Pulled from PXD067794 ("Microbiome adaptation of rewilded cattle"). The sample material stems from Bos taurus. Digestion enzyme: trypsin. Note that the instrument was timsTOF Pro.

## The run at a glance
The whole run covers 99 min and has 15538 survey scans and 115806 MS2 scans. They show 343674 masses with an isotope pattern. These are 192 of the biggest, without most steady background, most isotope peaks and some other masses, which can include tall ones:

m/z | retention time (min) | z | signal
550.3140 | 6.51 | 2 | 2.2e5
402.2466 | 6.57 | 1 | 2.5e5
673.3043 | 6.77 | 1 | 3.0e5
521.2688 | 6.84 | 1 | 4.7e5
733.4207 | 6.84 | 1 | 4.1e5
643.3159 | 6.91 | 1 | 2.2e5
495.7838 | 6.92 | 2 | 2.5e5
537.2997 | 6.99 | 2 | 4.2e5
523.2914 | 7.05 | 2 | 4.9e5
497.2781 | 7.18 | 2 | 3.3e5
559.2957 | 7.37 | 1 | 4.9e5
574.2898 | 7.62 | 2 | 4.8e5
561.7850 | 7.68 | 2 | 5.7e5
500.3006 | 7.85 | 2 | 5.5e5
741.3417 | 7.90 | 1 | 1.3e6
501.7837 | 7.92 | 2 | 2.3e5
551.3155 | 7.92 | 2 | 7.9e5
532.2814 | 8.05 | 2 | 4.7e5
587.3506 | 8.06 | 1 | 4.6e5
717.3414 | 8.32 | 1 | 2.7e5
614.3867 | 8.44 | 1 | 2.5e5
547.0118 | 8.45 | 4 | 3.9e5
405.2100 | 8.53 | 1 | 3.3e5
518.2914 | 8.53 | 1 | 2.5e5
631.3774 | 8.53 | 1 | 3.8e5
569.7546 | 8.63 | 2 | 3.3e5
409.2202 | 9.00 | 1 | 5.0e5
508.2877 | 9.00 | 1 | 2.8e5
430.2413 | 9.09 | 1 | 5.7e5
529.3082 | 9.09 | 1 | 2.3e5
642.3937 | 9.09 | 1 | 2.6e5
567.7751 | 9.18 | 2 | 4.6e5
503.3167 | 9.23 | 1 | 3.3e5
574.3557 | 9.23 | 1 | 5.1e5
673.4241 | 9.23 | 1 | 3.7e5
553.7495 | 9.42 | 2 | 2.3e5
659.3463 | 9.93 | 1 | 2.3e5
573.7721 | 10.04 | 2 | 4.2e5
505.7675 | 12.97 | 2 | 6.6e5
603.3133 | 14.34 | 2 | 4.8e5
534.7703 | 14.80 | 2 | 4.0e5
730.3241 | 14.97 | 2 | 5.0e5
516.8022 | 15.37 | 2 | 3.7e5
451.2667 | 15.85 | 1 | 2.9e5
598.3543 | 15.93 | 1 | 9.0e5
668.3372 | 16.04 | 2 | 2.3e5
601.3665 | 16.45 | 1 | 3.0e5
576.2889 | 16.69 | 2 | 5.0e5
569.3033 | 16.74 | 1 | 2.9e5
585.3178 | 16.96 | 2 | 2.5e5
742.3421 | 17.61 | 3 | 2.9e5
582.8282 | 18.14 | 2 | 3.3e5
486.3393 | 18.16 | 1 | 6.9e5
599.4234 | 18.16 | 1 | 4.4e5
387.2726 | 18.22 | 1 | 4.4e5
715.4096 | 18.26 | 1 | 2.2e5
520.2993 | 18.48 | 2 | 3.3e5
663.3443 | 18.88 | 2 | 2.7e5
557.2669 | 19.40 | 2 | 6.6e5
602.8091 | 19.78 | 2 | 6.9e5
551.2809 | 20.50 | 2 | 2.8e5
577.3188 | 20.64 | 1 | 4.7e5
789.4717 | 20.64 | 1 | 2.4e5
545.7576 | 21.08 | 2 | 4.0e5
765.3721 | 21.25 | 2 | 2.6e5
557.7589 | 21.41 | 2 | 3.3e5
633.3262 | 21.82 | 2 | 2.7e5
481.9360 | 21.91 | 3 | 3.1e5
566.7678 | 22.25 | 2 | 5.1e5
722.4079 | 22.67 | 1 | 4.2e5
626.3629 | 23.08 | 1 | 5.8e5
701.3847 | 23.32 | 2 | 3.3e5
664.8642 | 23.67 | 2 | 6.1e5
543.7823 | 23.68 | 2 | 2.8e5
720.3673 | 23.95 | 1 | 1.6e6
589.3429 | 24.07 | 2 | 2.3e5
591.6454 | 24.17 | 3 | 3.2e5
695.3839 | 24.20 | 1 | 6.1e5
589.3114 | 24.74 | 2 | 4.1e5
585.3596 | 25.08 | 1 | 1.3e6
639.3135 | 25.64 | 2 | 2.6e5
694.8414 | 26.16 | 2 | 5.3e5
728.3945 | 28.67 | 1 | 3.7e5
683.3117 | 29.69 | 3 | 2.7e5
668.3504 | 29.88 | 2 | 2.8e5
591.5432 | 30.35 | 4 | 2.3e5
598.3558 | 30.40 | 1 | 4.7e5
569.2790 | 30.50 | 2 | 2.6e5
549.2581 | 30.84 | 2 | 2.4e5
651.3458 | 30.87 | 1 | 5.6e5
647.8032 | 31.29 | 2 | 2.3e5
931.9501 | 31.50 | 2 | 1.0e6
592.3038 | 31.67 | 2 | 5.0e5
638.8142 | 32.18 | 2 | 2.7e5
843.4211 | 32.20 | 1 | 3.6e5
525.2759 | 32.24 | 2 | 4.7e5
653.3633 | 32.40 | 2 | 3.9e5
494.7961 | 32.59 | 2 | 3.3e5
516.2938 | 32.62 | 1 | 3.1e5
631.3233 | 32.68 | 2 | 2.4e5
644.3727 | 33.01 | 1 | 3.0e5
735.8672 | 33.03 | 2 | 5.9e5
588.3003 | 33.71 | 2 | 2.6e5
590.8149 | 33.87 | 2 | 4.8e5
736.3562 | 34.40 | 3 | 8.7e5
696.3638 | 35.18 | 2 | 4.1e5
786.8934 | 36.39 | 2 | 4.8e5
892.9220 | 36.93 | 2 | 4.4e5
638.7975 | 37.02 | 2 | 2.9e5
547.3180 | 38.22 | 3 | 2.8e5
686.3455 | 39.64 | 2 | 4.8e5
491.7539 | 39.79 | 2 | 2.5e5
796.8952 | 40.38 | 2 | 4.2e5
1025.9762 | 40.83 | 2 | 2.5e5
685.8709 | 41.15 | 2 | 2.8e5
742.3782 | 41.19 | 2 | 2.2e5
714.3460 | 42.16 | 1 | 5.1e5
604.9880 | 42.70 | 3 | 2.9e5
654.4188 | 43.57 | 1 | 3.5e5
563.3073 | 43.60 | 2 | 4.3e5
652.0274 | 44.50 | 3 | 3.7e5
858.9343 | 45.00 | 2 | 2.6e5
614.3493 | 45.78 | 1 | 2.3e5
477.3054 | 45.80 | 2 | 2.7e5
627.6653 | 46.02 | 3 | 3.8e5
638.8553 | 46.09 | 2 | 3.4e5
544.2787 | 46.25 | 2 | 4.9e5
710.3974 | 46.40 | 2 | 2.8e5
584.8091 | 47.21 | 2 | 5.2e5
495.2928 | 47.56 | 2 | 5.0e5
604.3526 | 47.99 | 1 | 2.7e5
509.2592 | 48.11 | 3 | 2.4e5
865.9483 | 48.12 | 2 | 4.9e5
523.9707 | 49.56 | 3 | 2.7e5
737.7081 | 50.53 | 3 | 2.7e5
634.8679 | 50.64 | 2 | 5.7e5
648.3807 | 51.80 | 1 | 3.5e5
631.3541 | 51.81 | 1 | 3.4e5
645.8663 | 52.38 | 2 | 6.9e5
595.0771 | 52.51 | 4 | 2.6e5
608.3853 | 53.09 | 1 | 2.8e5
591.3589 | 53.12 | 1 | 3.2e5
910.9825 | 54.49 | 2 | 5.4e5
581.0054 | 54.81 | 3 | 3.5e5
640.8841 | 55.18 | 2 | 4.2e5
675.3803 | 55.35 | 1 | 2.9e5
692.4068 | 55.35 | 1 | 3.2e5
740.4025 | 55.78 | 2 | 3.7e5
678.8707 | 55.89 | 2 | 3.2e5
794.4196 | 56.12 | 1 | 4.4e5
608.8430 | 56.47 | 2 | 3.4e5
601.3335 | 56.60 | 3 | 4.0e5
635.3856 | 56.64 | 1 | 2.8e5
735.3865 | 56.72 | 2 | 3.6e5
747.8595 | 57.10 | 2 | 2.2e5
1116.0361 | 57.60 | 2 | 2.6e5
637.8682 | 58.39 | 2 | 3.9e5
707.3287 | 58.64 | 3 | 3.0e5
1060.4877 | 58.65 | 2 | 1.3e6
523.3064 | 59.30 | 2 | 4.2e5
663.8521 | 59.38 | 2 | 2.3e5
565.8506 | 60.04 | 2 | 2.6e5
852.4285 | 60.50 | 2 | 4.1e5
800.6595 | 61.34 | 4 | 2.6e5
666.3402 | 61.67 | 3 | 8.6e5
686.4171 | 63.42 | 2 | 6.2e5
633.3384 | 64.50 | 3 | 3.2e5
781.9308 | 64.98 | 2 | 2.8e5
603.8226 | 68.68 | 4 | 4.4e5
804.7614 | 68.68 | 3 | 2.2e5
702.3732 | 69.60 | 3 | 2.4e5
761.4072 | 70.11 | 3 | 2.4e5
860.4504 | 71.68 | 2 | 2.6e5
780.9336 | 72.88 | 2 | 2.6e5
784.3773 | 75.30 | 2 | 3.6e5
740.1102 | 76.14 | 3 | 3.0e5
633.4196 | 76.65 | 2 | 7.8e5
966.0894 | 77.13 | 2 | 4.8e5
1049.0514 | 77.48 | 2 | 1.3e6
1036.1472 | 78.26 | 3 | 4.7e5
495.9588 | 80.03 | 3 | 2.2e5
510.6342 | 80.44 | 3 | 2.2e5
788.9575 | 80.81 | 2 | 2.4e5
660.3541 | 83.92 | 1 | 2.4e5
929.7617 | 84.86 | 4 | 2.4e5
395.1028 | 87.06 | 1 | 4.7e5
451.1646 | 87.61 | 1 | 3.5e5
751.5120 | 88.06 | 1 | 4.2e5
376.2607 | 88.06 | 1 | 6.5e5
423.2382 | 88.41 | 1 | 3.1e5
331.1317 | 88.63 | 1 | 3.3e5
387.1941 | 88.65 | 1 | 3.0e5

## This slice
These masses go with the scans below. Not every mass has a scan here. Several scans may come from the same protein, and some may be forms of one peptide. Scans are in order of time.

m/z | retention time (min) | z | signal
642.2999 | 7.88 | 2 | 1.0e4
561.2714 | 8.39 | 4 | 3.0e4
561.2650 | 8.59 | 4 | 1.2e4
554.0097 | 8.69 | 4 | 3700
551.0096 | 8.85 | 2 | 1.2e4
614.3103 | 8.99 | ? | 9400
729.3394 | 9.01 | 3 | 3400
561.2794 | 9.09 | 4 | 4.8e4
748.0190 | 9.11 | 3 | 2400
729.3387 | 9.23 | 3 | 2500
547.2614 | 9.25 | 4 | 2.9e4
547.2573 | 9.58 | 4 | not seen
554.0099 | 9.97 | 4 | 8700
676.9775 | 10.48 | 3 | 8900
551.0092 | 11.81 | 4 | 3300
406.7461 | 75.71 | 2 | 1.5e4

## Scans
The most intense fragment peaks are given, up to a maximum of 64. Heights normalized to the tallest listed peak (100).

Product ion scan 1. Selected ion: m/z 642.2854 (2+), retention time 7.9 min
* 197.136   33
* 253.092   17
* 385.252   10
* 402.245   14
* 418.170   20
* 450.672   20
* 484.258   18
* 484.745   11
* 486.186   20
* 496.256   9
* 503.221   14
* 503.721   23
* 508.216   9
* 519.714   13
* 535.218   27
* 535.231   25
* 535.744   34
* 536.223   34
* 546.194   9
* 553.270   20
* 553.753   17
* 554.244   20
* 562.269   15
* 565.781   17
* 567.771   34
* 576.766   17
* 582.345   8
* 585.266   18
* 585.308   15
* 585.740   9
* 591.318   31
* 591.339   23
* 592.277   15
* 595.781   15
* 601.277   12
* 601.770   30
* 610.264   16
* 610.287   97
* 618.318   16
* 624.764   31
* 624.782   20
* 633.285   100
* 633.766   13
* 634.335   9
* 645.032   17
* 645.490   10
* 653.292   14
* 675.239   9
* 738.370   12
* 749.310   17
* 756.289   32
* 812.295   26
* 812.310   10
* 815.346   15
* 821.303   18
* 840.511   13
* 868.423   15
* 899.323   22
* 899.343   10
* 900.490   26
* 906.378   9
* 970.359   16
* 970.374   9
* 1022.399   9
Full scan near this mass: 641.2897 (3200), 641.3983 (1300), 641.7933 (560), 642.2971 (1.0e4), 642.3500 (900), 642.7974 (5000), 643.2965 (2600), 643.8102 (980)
Interpretation: LTVASHEEM[Oxidation]HN
Confidence: very strong
Could also be: none close
Fragment annotation: 253.092 y2-17 | 385.252 b4 | 503.221 y9-64^2 | 535.218 y9^2 | 546.194 y4 | 585.740 y10^2 | 591.318 b6-18 | 610.287 precursor-64^2 | 633.285 precursor-18^2 | 633.766 precursor-17^2 | 675.239 y5 | 738.370 b7 | 812.295 y6 | 899.323 y7 | 970.374 y8

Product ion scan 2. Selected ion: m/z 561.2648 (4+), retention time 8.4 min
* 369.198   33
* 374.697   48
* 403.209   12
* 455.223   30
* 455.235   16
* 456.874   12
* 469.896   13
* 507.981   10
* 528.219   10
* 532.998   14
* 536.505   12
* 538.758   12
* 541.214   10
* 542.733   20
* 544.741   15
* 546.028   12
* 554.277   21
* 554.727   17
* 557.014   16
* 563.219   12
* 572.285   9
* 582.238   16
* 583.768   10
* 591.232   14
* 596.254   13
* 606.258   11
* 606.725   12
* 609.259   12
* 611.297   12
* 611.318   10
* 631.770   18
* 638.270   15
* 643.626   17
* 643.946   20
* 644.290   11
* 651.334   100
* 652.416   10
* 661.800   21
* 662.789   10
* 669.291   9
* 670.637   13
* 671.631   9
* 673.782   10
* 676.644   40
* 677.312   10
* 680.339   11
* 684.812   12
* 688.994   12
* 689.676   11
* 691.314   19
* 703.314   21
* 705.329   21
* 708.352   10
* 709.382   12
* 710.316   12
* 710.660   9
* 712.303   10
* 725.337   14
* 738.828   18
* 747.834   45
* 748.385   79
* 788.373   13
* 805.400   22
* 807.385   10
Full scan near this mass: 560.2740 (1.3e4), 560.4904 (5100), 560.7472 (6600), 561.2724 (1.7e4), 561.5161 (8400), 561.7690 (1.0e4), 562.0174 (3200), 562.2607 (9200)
Interpretation: [Carbamidomethyl]-LTVASHEEM[Oxidation]HNTAPPGQGHR
Confidence: weak
Could also be: LTVASHEEM[Oxidation]H[Carbamidomethyl]NTAPPGQGHR (very weak); LTVASH[Carbamidomethyl]EEM[Oxidation]HNTAPPGQGHR (very weak)
Fragment annotation (best match): 369.198 y3 | 374.697 y7^2 | 554.277 y5 | 557.014 precursor-17^4 | 644.290 b18^3 | 651.334 y6 | 661.800 b11^2 | 691.314 y19^3 | 703.314 b12-18^2 | 712.303 b12^2 | 738.828 b13-18^2 | 747.834 b13^2 | 748.385 y7

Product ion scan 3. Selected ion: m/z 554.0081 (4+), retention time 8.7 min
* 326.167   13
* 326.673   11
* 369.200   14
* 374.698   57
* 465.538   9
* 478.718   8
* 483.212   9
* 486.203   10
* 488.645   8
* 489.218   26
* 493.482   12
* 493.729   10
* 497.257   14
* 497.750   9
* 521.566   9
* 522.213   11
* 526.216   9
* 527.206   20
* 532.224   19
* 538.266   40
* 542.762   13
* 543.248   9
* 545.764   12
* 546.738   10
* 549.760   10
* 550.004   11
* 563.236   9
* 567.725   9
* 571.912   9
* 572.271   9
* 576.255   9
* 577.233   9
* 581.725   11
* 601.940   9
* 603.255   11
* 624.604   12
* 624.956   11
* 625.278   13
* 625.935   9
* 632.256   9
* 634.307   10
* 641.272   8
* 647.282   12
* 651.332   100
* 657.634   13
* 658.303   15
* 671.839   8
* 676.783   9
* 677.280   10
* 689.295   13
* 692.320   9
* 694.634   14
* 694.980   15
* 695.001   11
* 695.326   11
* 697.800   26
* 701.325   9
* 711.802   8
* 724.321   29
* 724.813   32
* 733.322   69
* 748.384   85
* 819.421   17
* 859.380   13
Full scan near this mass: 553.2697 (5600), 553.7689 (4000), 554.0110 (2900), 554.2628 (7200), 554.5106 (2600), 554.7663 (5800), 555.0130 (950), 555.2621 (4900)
Interpretation: [Formyl]-LTVASHEEM[Oxidation]HNTAPPGQGHR
Confidence: very weak
Could also be: LTVAS[Formyl]HEEM[Oxidation]HNTAPPGQGHR (very weak); LT[Formyl]VASHEEM[Oxidation]HNTAPPGQGHR (very weak)
Fragment annotation (best match): 326.167 y6^2 | 369.200 y3 | 374.698 y7^2 | 465.538 b12^3 | 483.212 y13^3 | 489.218 b13^3 | 497.257 y4 | 521.566 b14^3 | 549.760 precursor-17^4 | 571.912 y15^3 | 624.604 y17^3 | 634.307 y6-17 | 647.282 b11^2 | 651.332 y6 | 657.634 y18^3 | 689.295 b12-17^2 | 697.800 b12^2 | 724.321 y13^2 | 724.813 b13-17^2 | 733.322 b13^2 | 748.384 y7 | 819.421 y8

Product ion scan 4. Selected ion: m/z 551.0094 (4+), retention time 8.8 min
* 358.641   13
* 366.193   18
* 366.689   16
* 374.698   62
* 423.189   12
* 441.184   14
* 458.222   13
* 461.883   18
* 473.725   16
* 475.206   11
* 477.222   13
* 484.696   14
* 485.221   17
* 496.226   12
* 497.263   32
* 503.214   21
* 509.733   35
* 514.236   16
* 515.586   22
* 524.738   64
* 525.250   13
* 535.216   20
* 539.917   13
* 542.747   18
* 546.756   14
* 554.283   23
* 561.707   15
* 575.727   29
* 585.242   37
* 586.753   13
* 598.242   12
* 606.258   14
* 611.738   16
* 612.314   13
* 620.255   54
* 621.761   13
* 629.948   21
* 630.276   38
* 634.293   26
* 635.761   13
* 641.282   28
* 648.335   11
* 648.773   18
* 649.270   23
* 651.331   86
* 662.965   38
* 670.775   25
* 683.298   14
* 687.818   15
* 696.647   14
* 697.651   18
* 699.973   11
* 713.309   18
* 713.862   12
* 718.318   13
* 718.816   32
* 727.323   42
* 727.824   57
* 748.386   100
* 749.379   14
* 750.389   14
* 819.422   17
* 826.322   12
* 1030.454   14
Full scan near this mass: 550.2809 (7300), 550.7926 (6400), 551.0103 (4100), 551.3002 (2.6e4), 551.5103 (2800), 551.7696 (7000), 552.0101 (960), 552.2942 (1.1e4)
Interpretation: LTVASH[Oxidation]EEM[Oxidation]HNTAPPGQGHR
Confidence: weak
Could also be: LTVASHEEM[Oxidation]H[Oxidation]NTAPPGQGHR (very weak)
Fragment annotation (best match): 374.698 y7^2 | 477.222 PGQGH internal | 485.221 b13^3 | 497.263 y4 | 546.756 precursor-17^4 | 554.283 y5 | 606.258 y16^3 | 629.948 y17^3 | 634.293 y6-17 | 641.282 b11^2 | 651.331 y6 | 662.965 y18^3 | 683.298 b12-17^2 | 696.647 y19^3 | 718.318 b13-18^2 | 718.816 b13-17^2 | 727.323 b13^2 | 727.824 b13^2 M+1 | 748.386 y7 | 819.422 y8 | 1030.454 b9

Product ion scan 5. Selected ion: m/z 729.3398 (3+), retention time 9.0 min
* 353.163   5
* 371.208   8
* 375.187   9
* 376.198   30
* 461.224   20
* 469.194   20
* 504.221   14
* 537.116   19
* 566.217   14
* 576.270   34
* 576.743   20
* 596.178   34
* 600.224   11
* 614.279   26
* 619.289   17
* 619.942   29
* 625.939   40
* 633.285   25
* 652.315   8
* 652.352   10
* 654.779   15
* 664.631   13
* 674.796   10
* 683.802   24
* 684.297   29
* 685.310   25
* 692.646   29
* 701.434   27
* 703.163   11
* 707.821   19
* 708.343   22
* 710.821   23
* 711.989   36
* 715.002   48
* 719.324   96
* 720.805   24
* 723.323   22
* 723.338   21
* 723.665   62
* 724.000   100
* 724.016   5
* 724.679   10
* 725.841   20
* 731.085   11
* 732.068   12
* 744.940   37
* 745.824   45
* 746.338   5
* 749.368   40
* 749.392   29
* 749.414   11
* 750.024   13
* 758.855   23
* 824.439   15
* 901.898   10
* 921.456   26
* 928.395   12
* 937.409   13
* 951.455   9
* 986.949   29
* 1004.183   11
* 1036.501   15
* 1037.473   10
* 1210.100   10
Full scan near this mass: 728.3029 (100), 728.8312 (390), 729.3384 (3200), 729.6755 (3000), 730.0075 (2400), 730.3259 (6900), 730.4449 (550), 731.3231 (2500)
Interpretation: LTVASHEEM[Oxidation]HNTAPPGQ[Deamidated]GHR
Confidence: very weak
Could also be: none close
Fragment annotation: 375.187 y7^2 | 461.224 y9^2 | 576.270 b10^2 | 633.285 b11^2 | 652.315 y6 | 674.796 b12-18^2 | 683.802 b12^2 | 710.821 b13-17^2 | 719.324 b13^2 | 723.338 precursor-18^3 | 723.665 precursor-17^3 | 724.000 precursor-17^3 M+1 | 749.368 y7 | 758.855 b14-18^2 | 921.456 y9 | 928.395 y17-17^2

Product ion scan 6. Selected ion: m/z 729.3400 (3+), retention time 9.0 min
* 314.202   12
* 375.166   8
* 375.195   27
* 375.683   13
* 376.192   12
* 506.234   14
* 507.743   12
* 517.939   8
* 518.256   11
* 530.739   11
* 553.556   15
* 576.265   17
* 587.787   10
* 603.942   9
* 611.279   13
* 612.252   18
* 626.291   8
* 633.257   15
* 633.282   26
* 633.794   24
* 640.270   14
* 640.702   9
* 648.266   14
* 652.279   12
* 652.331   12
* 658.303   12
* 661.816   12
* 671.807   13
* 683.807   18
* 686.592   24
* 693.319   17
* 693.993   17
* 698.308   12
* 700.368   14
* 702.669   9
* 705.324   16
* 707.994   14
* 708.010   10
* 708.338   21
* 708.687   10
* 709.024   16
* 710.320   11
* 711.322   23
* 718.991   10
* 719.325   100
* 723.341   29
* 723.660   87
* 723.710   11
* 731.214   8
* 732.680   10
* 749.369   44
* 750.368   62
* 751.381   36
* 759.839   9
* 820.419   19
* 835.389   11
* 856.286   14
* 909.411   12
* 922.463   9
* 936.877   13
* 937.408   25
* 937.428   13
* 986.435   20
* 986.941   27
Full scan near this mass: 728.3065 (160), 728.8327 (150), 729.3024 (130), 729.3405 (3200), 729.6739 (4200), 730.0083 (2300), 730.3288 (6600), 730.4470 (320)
Interpretation: LTVASHEEM[Oxidation]HNTAPPGQ[Deamidated]GHR
Confidence: very weak
Could also be: none close
Fragment annotation: 314.202 b3 | 375.195 y7^2 | 518.256 y10^2 | 576.265 b10^2 | 633.282 b11^2 | 683.807 b12^2 | 708.010 precursor-64^3 | 710.320 b13-18^2 | 719.325 b13^2 | 723.341 precursor-18^3 | 723.660 precursor-17^3 | 749.369 y7 | 820.419 y8 | 909.411 b17^2 | 986.435 y18^2 | 986.941 y18^2 M+1

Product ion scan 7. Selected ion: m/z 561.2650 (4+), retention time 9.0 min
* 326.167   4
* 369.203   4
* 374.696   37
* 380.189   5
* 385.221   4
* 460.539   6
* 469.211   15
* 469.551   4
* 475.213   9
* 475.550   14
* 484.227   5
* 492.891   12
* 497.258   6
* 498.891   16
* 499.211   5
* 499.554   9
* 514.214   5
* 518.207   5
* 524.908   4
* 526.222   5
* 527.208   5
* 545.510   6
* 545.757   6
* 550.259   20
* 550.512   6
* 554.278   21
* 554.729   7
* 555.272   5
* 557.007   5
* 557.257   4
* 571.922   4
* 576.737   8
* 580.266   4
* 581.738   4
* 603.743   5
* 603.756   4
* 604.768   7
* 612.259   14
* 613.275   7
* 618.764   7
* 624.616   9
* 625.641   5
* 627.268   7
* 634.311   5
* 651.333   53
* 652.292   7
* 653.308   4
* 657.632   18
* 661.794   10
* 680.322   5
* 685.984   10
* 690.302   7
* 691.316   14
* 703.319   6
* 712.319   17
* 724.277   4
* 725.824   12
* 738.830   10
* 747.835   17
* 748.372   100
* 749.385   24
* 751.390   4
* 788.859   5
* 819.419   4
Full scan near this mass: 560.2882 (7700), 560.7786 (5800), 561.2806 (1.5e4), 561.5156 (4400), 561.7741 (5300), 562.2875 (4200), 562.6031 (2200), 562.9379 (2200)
Interpretation: [Carbamidomethyl]-LTVASHEEM[Oxidation]HNTAPPGQGHR
Confidence: moderate
Could also be: LTVASH[Carbamidomethyl]EEM[Oxidation]HNTAPPGQGHR (very weak)
Fragment annotation (best match): 326.167 y6^2 | 369.203 y3 | 374.696 y7^2 | 475.213 b12^3 | 475.550 b12^3 M+1 | 497.258 y4 | 498.891 b13^3 | 554.278 y5 | 557.007 precursor-17^4 | 557.257 precursor-17^4 M+1 | 571.922 y15^3 | 604.768 b10^2 | 624.616 y17^3 | 634.311 y6-17 | 651.333 y6 | 657.632 y18^3 | 661.794 b11^2 | 691.316 y19^3 | 703.319 b12-18^2 | 712.319 b12^2 | 738.830 b13-18^2 | 747.835 b13^2 | 748.372 y7 | 788.859 y14^2 | 819.419 y8

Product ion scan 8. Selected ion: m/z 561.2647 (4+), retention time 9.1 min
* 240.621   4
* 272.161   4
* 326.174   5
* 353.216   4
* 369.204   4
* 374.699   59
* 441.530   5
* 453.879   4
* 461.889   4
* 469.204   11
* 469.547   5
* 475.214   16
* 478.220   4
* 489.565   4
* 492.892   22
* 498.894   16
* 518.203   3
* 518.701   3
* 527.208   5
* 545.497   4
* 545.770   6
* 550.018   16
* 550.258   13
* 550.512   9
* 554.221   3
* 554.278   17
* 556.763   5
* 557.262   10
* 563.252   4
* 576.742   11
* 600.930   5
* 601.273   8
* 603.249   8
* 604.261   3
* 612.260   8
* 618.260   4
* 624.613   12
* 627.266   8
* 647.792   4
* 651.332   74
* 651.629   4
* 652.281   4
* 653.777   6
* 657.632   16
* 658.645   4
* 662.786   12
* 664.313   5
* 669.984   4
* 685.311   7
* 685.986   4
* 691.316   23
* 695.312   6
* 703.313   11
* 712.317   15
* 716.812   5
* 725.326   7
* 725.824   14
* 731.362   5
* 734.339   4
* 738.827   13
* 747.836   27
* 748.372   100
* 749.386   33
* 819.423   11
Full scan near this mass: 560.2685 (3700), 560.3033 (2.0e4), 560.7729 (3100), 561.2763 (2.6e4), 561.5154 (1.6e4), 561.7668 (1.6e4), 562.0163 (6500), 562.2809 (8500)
Interpretation: [Carbamidomethyl]-LTVASHEEM[Oxidation]HNTAPPGQGHR
Confidence: moderate
Could also be: none close
Fragment annotation: 240.621 y4-17^2 | 272.161 b2 | 326.174 y6^2 | 353.216 b3-18 | 369.204 y3 | 374.699 y7^2 | 441.530 b11^3 | 475.214 b12^3 | 498.894 b13^3 | 554.278 y5 | 556.763 precursor-18^4 | 600.930 y16^3 | 624.613 y17^3 | 651.332 y6 | 657.632 y18^3 | 691.316 y19^3 | 703.313 b12-18^2 | 712.317 b12^2 | 731.362 y7-17 | 738.827 b13-18^2 | 747.836 b13^2 | 819.423 y8

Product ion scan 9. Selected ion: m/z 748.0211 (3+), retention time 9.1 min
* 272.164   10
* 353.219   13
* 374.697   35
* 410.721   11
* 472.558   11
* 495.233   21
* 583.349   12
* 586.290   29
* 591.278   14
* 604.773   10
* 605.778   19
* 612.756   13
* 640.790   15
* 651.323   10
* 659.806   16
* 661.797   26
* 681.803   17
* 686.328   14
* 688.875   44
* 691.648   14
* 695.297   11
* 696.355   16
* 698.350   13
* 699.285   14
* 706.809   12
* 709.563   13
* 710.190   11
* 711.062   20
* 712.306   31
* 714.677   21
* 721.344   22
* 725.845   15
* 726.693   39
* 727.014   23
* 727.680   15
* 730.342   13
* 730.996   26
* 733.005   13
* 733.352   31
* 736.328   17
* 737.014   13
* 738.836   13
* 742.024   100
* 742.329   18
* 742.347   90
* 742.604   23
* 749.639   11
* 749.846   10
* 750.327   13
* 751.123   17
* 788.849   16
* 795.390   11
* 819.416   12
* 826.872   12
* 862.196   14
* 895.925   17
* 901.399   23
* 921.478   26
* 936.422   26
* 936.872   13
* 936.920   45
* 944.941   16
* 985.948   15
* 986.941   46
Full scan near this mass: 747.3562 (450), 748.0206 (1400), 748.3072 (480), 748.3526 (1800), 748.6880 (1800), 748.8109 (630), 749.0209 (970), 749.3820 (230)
Interpretation: [Carbamidomethyl]-LTVASHEEM[Oxidation]HNTAPPGQGHR
Confidence: weak
Could also be: none close
Fragment annotation: 272.164 b2 | 353.219 b3-18 | 374.697 y7^2 | 586.290 y11^2 | 604.773 b10^2 | 651.323 y6 | 659.806 y12^2 | 661.797 b11^2 | 712.306 b12^2 | 738.836 b13-18^2 | 742.024 precursor-18^3 | 742.347 precursor-17^3 | 788.849 y14^2 | 795.390 b7 | 819.416 y8 | 936.422 y17^2 | 936.920 y17^2 M+1 | 985.948 y18^2

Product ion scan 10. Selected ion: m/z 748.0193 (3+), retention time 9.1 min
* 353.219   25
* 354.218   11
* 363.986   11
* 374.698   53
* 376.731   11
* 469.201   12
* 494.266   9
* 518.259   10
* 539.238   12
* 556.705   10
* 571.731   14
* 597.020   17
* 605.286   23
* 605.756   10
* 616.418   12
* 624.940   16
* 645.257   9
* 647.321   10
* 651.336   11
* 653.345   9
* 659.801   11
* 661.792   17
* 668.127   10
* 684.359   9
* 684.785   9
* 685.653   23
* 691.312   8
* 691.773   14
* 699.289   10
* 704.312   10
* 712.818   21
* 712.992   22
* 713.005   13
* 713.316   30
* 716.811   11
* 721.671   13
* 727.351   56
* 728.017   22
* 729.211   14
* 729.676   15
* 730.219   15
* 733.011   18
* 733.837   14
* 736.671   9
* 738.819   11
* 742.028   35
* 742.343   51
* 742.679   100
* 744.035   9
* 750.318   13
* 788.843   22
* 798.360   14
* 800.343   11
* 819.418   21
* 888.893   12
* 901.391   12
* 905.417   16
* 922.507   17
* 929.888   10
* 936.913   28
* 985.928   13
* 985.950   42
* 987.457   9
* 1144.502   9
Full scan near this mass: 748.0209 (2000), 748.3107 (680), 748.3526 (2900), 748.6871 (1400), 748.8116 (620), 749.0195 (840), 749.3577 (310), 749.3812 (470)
Interpretation: [Carbamidomethyl]-LTVASHEEM[Oxidation]HNTAPPGQGHR
Confidence: very weak
Could also be: none close
Fragment annotation: 353.219 b3-18 | 374.698 y7^2 | 651.336 y6 | 659.801 y12^2 | 661.792 b11^2 | 691.312 y19^3 | 738.819 b13-18^2 | 742.028 precursor-18^3 | 742.343 precursor-17^3 | 742.679 precursor-17^3 M+1 | 788.843 y14^2 | 819.418 y8 | 985.950 y18^2

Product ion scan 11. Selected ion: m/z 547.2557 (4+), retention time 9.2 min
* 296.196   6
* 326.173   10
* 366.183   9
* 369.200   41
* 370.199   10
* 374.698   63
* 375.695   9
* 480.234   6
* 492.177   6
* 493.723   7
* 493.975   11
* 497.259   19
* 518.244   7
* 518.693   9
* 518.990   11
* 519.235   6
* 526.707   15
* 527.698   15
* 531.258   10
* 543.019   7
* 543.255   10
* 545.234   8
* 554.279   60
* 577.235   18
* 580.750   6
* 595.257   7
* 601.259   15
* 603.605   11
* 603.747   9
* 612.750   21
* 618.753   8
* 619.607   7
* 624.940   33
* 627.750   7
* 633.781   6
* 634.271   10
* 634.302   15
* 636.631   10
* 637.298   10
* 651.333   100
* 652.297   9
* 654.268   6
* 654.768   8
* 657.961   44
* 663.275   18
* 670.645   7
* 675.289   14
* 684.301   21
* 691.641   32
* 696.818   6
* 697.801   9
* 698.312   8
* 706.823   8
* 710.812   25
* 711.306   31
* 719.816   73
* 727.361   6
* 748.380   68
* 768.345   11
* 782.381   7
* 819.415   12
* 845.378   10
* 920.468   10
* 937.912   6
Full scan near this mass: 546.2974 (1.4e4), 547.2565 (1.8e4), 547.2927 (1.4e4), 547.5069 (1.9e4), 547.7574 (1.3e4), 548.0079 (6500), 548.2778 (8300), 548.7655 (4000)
Interpretation: LTVASHEEM[Oxidation]HN[Deamidated]TAPPGQGHR
Confidence: moderate
Could also be: LTVASH[Oxidation]EEMHN[Deamidated]TAPPGQGHR (very weak)
Fragment annotation (best match): 296.196 b3-18 | 326.173 y6^2 | 366.183 y7-17^2 | 369.200 y3 | 374.698 y7^2 | 480.234 y4-17 | 493.723 y18^4 | 493.975 y18^4 M+1 | 497.259 y4 | 518.244 y10^2 | 531.258 precursor-64^4 | 554.279 y5 | 601.259 y16^3 | 624.940 y17^3 | 633.781 b11^2 | 634.302 y6-17 | 651.333 y6 | 657.961 y18^3 | 675.289 b12-18^2 | 684.301 b12^2 | 691.641 y19^3 | 710.812 b13-18^2 | 711.306 b13-17^2 | 719.816 b13^2 | 748.380 y7 | 768.345 b14^2 | 819.415 y8 | 845.378 b16^2 | 920.468 y9 | 937.912 b18^2

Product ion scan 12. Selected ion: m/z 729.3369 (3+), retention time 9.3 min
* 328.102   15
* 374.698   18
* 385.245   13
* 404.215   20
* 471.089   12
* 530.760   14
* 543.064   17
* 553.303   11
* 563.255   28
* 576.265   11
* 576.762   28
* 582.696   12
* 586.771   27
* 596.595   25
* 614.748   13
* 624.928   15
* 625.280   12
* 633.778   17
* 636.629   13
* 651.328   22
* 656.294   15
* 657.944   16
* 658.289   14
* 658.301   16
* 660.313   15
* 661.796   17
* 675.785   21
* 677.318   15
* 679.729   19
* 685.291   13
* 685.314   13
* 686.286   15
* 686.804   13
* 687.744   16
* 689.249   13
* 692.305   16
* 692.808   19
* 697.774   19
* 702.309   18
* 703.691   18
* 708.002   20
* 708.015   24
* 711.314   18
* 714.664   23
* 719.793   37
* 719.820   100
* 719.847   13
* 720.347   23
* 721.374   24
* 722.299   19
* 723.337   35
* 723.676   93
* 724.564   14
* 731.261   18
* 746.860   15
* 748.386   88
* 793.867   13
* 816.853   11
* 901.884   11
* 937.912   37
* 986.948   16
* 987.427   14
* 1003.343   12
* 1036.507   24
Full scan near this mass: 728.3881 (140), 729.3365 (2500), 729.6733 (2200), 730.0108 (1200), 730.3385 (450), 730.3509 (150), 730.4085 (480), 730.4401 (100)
Interpretation: LTVASHEEM[Oxidation]HN[Deamidated]TAPPGQGHR
Confidence: very weak
Could also be: none close
Fragment annotation: 374.698 y7^2 | 385.245 b4 | 576.265 b10^2 | 586.771 y11^2 | 633.778 b11^2 | 651.328 y6 | 675.785 b12-17^2 | 711.314 b13-17^2 | 719.820 b13^2 | 723.337 precursor-18^3 | 723.676 precursor-17^3 | 748.386 y7 | 937.912 b18^2

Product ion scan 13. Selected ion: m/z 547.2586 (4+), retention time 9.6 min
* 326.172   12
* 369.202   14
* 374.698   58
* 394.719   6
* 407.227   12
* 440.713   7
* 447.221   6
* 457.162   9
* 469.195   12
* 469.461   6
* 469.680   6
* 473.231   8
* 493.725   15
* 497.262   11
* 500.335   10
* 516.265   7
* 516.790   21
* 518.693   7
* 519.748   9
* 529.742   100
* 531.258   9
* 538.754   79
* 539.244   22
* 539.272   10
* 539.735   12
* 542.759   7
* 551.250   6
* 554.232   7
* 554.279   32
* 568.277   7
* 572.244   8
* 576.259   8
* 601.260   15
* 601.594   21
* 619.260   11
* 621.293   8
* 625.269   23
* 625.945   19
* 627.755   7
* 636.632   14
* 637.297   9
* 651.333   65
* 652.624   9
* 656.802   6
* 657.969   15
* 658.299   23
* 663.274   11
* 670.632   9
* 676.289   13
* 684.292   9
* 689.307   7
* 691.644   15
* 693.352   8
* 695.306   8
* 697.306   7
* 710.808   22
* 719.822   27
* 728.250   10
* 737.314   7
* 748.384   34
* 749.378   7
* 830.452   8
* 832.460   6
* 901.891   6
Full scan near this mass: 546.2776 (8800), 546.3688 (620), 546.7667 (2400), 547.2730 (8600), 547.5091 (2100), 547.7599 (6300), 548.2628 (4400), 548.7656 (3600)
Interpretation: LTVASHEEM[Oxidation]HN[Deamidated]TAPPGQGHR
Confidence: moderate
Could also be: LTVASHEEM[Oxidation]HNTAPPGQGHR at M+1 (very weak)
Fragment annotation (best match): 326.172 y6^2 | 369.202 y3 | 374.698 y7^2 | 493.725 y18^4 | 497.262 y4 | 531.258 precursor-64^4 | 542.759 precursor-18^4 | 554.279 y5 | 572.244 y15^3 | 576.259 b10^2 | 601.260 y16^3 | 601.594 y16^3 M+1 | 625.269 b11-17^2 | 651.333 y6 | 657.969 y18^3 | 658.299 y18^3 M+1 | 684.292 b12^2 | 691.644 y19^3 | 710.808 b13-18^2 | 719.822 b13^2 | 748.384 y7

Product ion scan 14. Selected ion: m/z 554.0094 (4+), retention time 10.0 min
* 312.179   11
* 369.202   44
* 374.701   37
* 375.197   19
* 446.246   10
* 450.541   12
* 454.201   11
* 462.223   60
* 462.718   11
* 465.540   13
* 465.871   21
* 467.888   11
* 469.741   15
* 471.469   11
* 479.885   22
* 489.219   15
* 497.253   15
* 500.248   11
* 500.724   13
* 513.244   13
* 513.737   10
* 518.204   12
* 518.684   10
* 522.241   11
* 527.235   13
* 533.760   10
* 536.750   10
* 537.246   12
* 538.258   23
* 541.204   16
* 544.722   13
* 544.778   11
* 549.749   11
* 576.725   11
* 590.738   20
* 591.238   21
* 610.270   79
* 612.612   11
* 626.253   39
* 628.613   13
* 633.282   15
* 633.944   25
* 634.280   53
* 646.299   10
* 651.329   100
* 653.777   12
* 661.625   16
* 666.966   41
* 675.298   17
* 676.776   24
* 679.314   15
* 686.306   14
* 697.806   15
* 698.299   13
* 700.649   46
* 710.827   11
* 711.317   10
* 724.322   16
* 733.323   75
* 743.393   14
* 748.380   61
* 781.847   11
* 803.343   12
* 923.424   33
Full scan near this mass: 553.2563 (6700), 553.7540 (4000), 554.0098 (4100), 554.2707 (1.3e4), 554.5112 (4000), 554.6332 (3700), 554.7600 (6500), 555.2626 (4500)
Interpretation: unidentified

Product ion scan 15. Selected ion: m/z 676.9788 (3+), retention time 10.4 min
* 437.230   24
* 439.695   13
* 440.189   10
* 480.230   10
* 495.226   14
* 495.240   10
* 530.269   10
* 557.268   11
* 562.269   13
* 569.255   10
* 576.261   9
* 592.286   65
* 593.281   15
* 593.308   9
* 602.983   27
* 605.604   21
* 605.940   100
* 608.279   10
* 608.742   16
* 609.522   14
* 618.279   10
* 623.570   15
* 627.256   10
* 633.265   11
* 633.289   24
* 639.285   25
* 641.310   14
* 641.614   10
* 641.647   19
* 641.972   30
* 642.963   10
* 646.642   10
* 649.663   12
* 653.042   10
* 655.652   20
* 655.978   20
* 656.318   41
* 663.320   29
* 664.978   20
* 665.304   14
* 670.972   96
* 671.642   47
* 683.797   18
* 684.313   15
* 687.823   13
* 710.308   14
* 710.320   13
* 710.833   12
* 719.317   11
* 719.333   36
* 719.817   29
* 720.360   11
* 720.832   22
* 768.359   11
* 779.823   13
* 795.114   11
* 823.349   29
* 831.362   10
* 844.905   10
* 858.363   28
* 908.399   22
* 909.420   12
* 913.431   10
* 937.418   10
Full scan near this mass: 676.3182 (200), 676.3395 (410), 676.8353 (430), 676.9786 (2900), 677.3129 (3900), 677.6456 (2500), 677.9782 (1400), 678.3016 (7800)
Interpretation: LTVASHEEM[Oxidation]HNTAPPGQGH
Confidence: moderate
Could also be: none close
Fragment annotation: 495.226 y5 | 576.261 b10^2 | 592.286 y6 | 605.604 y17^3 | 633.289 b11^2 | 639.285 y18^3 | 663.320 y7 | 670.972 precursor-18^3 | 683.797 b12^2 | 710.320 b13-18^2 | 719.317 b13^2 | 720.360 b7-18 | 844.905 b16^2 | 858.363 y16^2 | 937.418 b18^2

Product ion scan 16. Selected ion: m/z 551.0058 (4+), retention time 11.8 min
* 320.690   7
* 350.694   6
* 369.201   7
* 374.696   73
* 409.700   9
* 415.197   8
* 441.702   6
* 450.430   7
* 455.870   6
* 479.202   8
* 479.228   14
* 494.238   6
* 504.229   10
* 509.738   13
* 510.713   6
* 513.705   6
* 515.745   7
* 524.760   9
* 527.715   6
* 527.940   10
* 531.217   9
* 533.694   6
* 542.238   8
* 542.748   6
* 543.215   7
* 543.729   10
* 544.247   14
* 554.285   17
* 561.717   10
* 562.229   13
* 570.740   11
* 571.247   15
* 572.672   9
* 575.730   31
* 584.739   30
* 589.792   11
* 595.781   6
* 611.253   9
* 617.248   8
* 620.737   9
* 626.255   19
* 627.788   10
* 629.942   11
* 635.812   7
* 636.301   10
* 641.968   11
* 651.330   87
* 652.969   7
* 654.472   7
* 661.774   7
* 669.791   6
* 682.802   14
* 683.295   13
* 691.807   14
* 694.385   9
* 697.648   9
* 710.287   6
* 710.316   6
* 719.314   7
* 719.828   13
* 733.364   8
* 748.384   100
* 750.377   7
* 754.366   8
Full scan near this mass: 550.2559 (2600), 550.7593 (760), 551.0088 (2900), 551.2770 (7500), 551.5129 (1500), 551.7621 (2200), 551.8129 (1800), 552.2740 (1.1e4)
Interpretation: LTVASH[Oxidation]EEM[Oxidation]HNTAPPGQGHR
Confidence: very weak
Could also be: LTVASHEEM[Oxidation]H[Oxidation]NTAPPGQGHR (very weak)
Fragment annotation (best match): 369.201 y3 | 374.696 y7^2 | 554.285 y5 | 629.942 y17^3 | 651.330 y6 | 682.802 b12-18^2 | 683.295 b12-17^2 | 691.807 b12^2 | 748.384 y7 | 754.366 b7

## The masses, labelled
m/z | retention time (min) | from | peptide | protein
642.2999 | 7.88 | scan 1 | LTVASHEEM[Oxidation]HN | S100A9
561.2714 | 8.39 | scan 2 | [Carbamidomethyl]-LTVASHEEM[Oxidation]HNTAPPGQGHR (uncertain) | S100A9, if the peptide is right
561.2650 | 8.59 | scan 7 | [Carbamidomethyl]-LTVASHEEM[Oxidation]HNTAPPGQGHR (uncertain) | S100A9, if the peptide is right
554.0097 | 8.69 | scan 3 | [Formyl]-LTVASHEEM[Oxidation]HNTAPPGQGHR (site uncertain) | S100A9
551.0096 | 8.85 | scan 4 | LTVASH[Oxidation]EEM[Oxidation]HNTAPPGQGHR (uncertain) | S100A9, if the peptide is right
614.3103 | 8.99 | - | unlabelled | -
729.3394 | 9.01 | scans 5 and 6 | LTVASHEEM[Oxidation]HNTAPPGQ[Deamidated]GHR (only a guess) | S100A9, if the peptide is right
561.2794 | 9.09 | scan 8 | [Carbamidomethyl]-LTVASHEEM[Oxidation]HNTAPPGQGHR (uncertain) | S100A9, if the peptide is right
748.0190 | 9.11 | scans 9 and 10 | [Carbamidomethyl]-LTVASHEEM[Oxidation]HNTAPPGQGHR (uncertain) | S100A9, if the peptide is right
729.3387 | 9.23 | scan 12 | LTVASHEEM[Oxidation]HN[Deamidated]TAPPGQGHR (only a guess) | S100A9, if the peptide is right
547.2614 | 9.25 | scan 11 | LTVASHEEM[Oxidation]HN[Deamidated]TAPPGQGHR (site uncertain) | S100A9
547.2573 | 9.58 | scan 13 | LTVASHEEM[Oxidation]HN[Deamidated]TAPPGQGHR (uncertain) | S100A9
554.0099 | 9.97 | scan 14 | unlabelled | -
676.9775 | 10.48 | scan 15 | LTVASHEEM[Oxidation]HNTAPPGQGH (uncertain) | S100A9, if the peptide is right
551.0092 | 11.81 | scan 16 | LTVASH[Oxidation]EEM[Oxidation]HNTAPPGQGHR (only a guess) | S100A9, if the peptide is right
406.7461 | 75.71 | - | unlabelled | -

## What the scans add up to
- Scans 1, 3, 11 and 13: 2 peptides of Protein S100-A9 (S100A9, P28783). These scans cover residues 86-105 of its 156 residues. Scans 2, 4, 5, 6, 7, 8, 9, 10, 12, 15 and 16 may belong here too.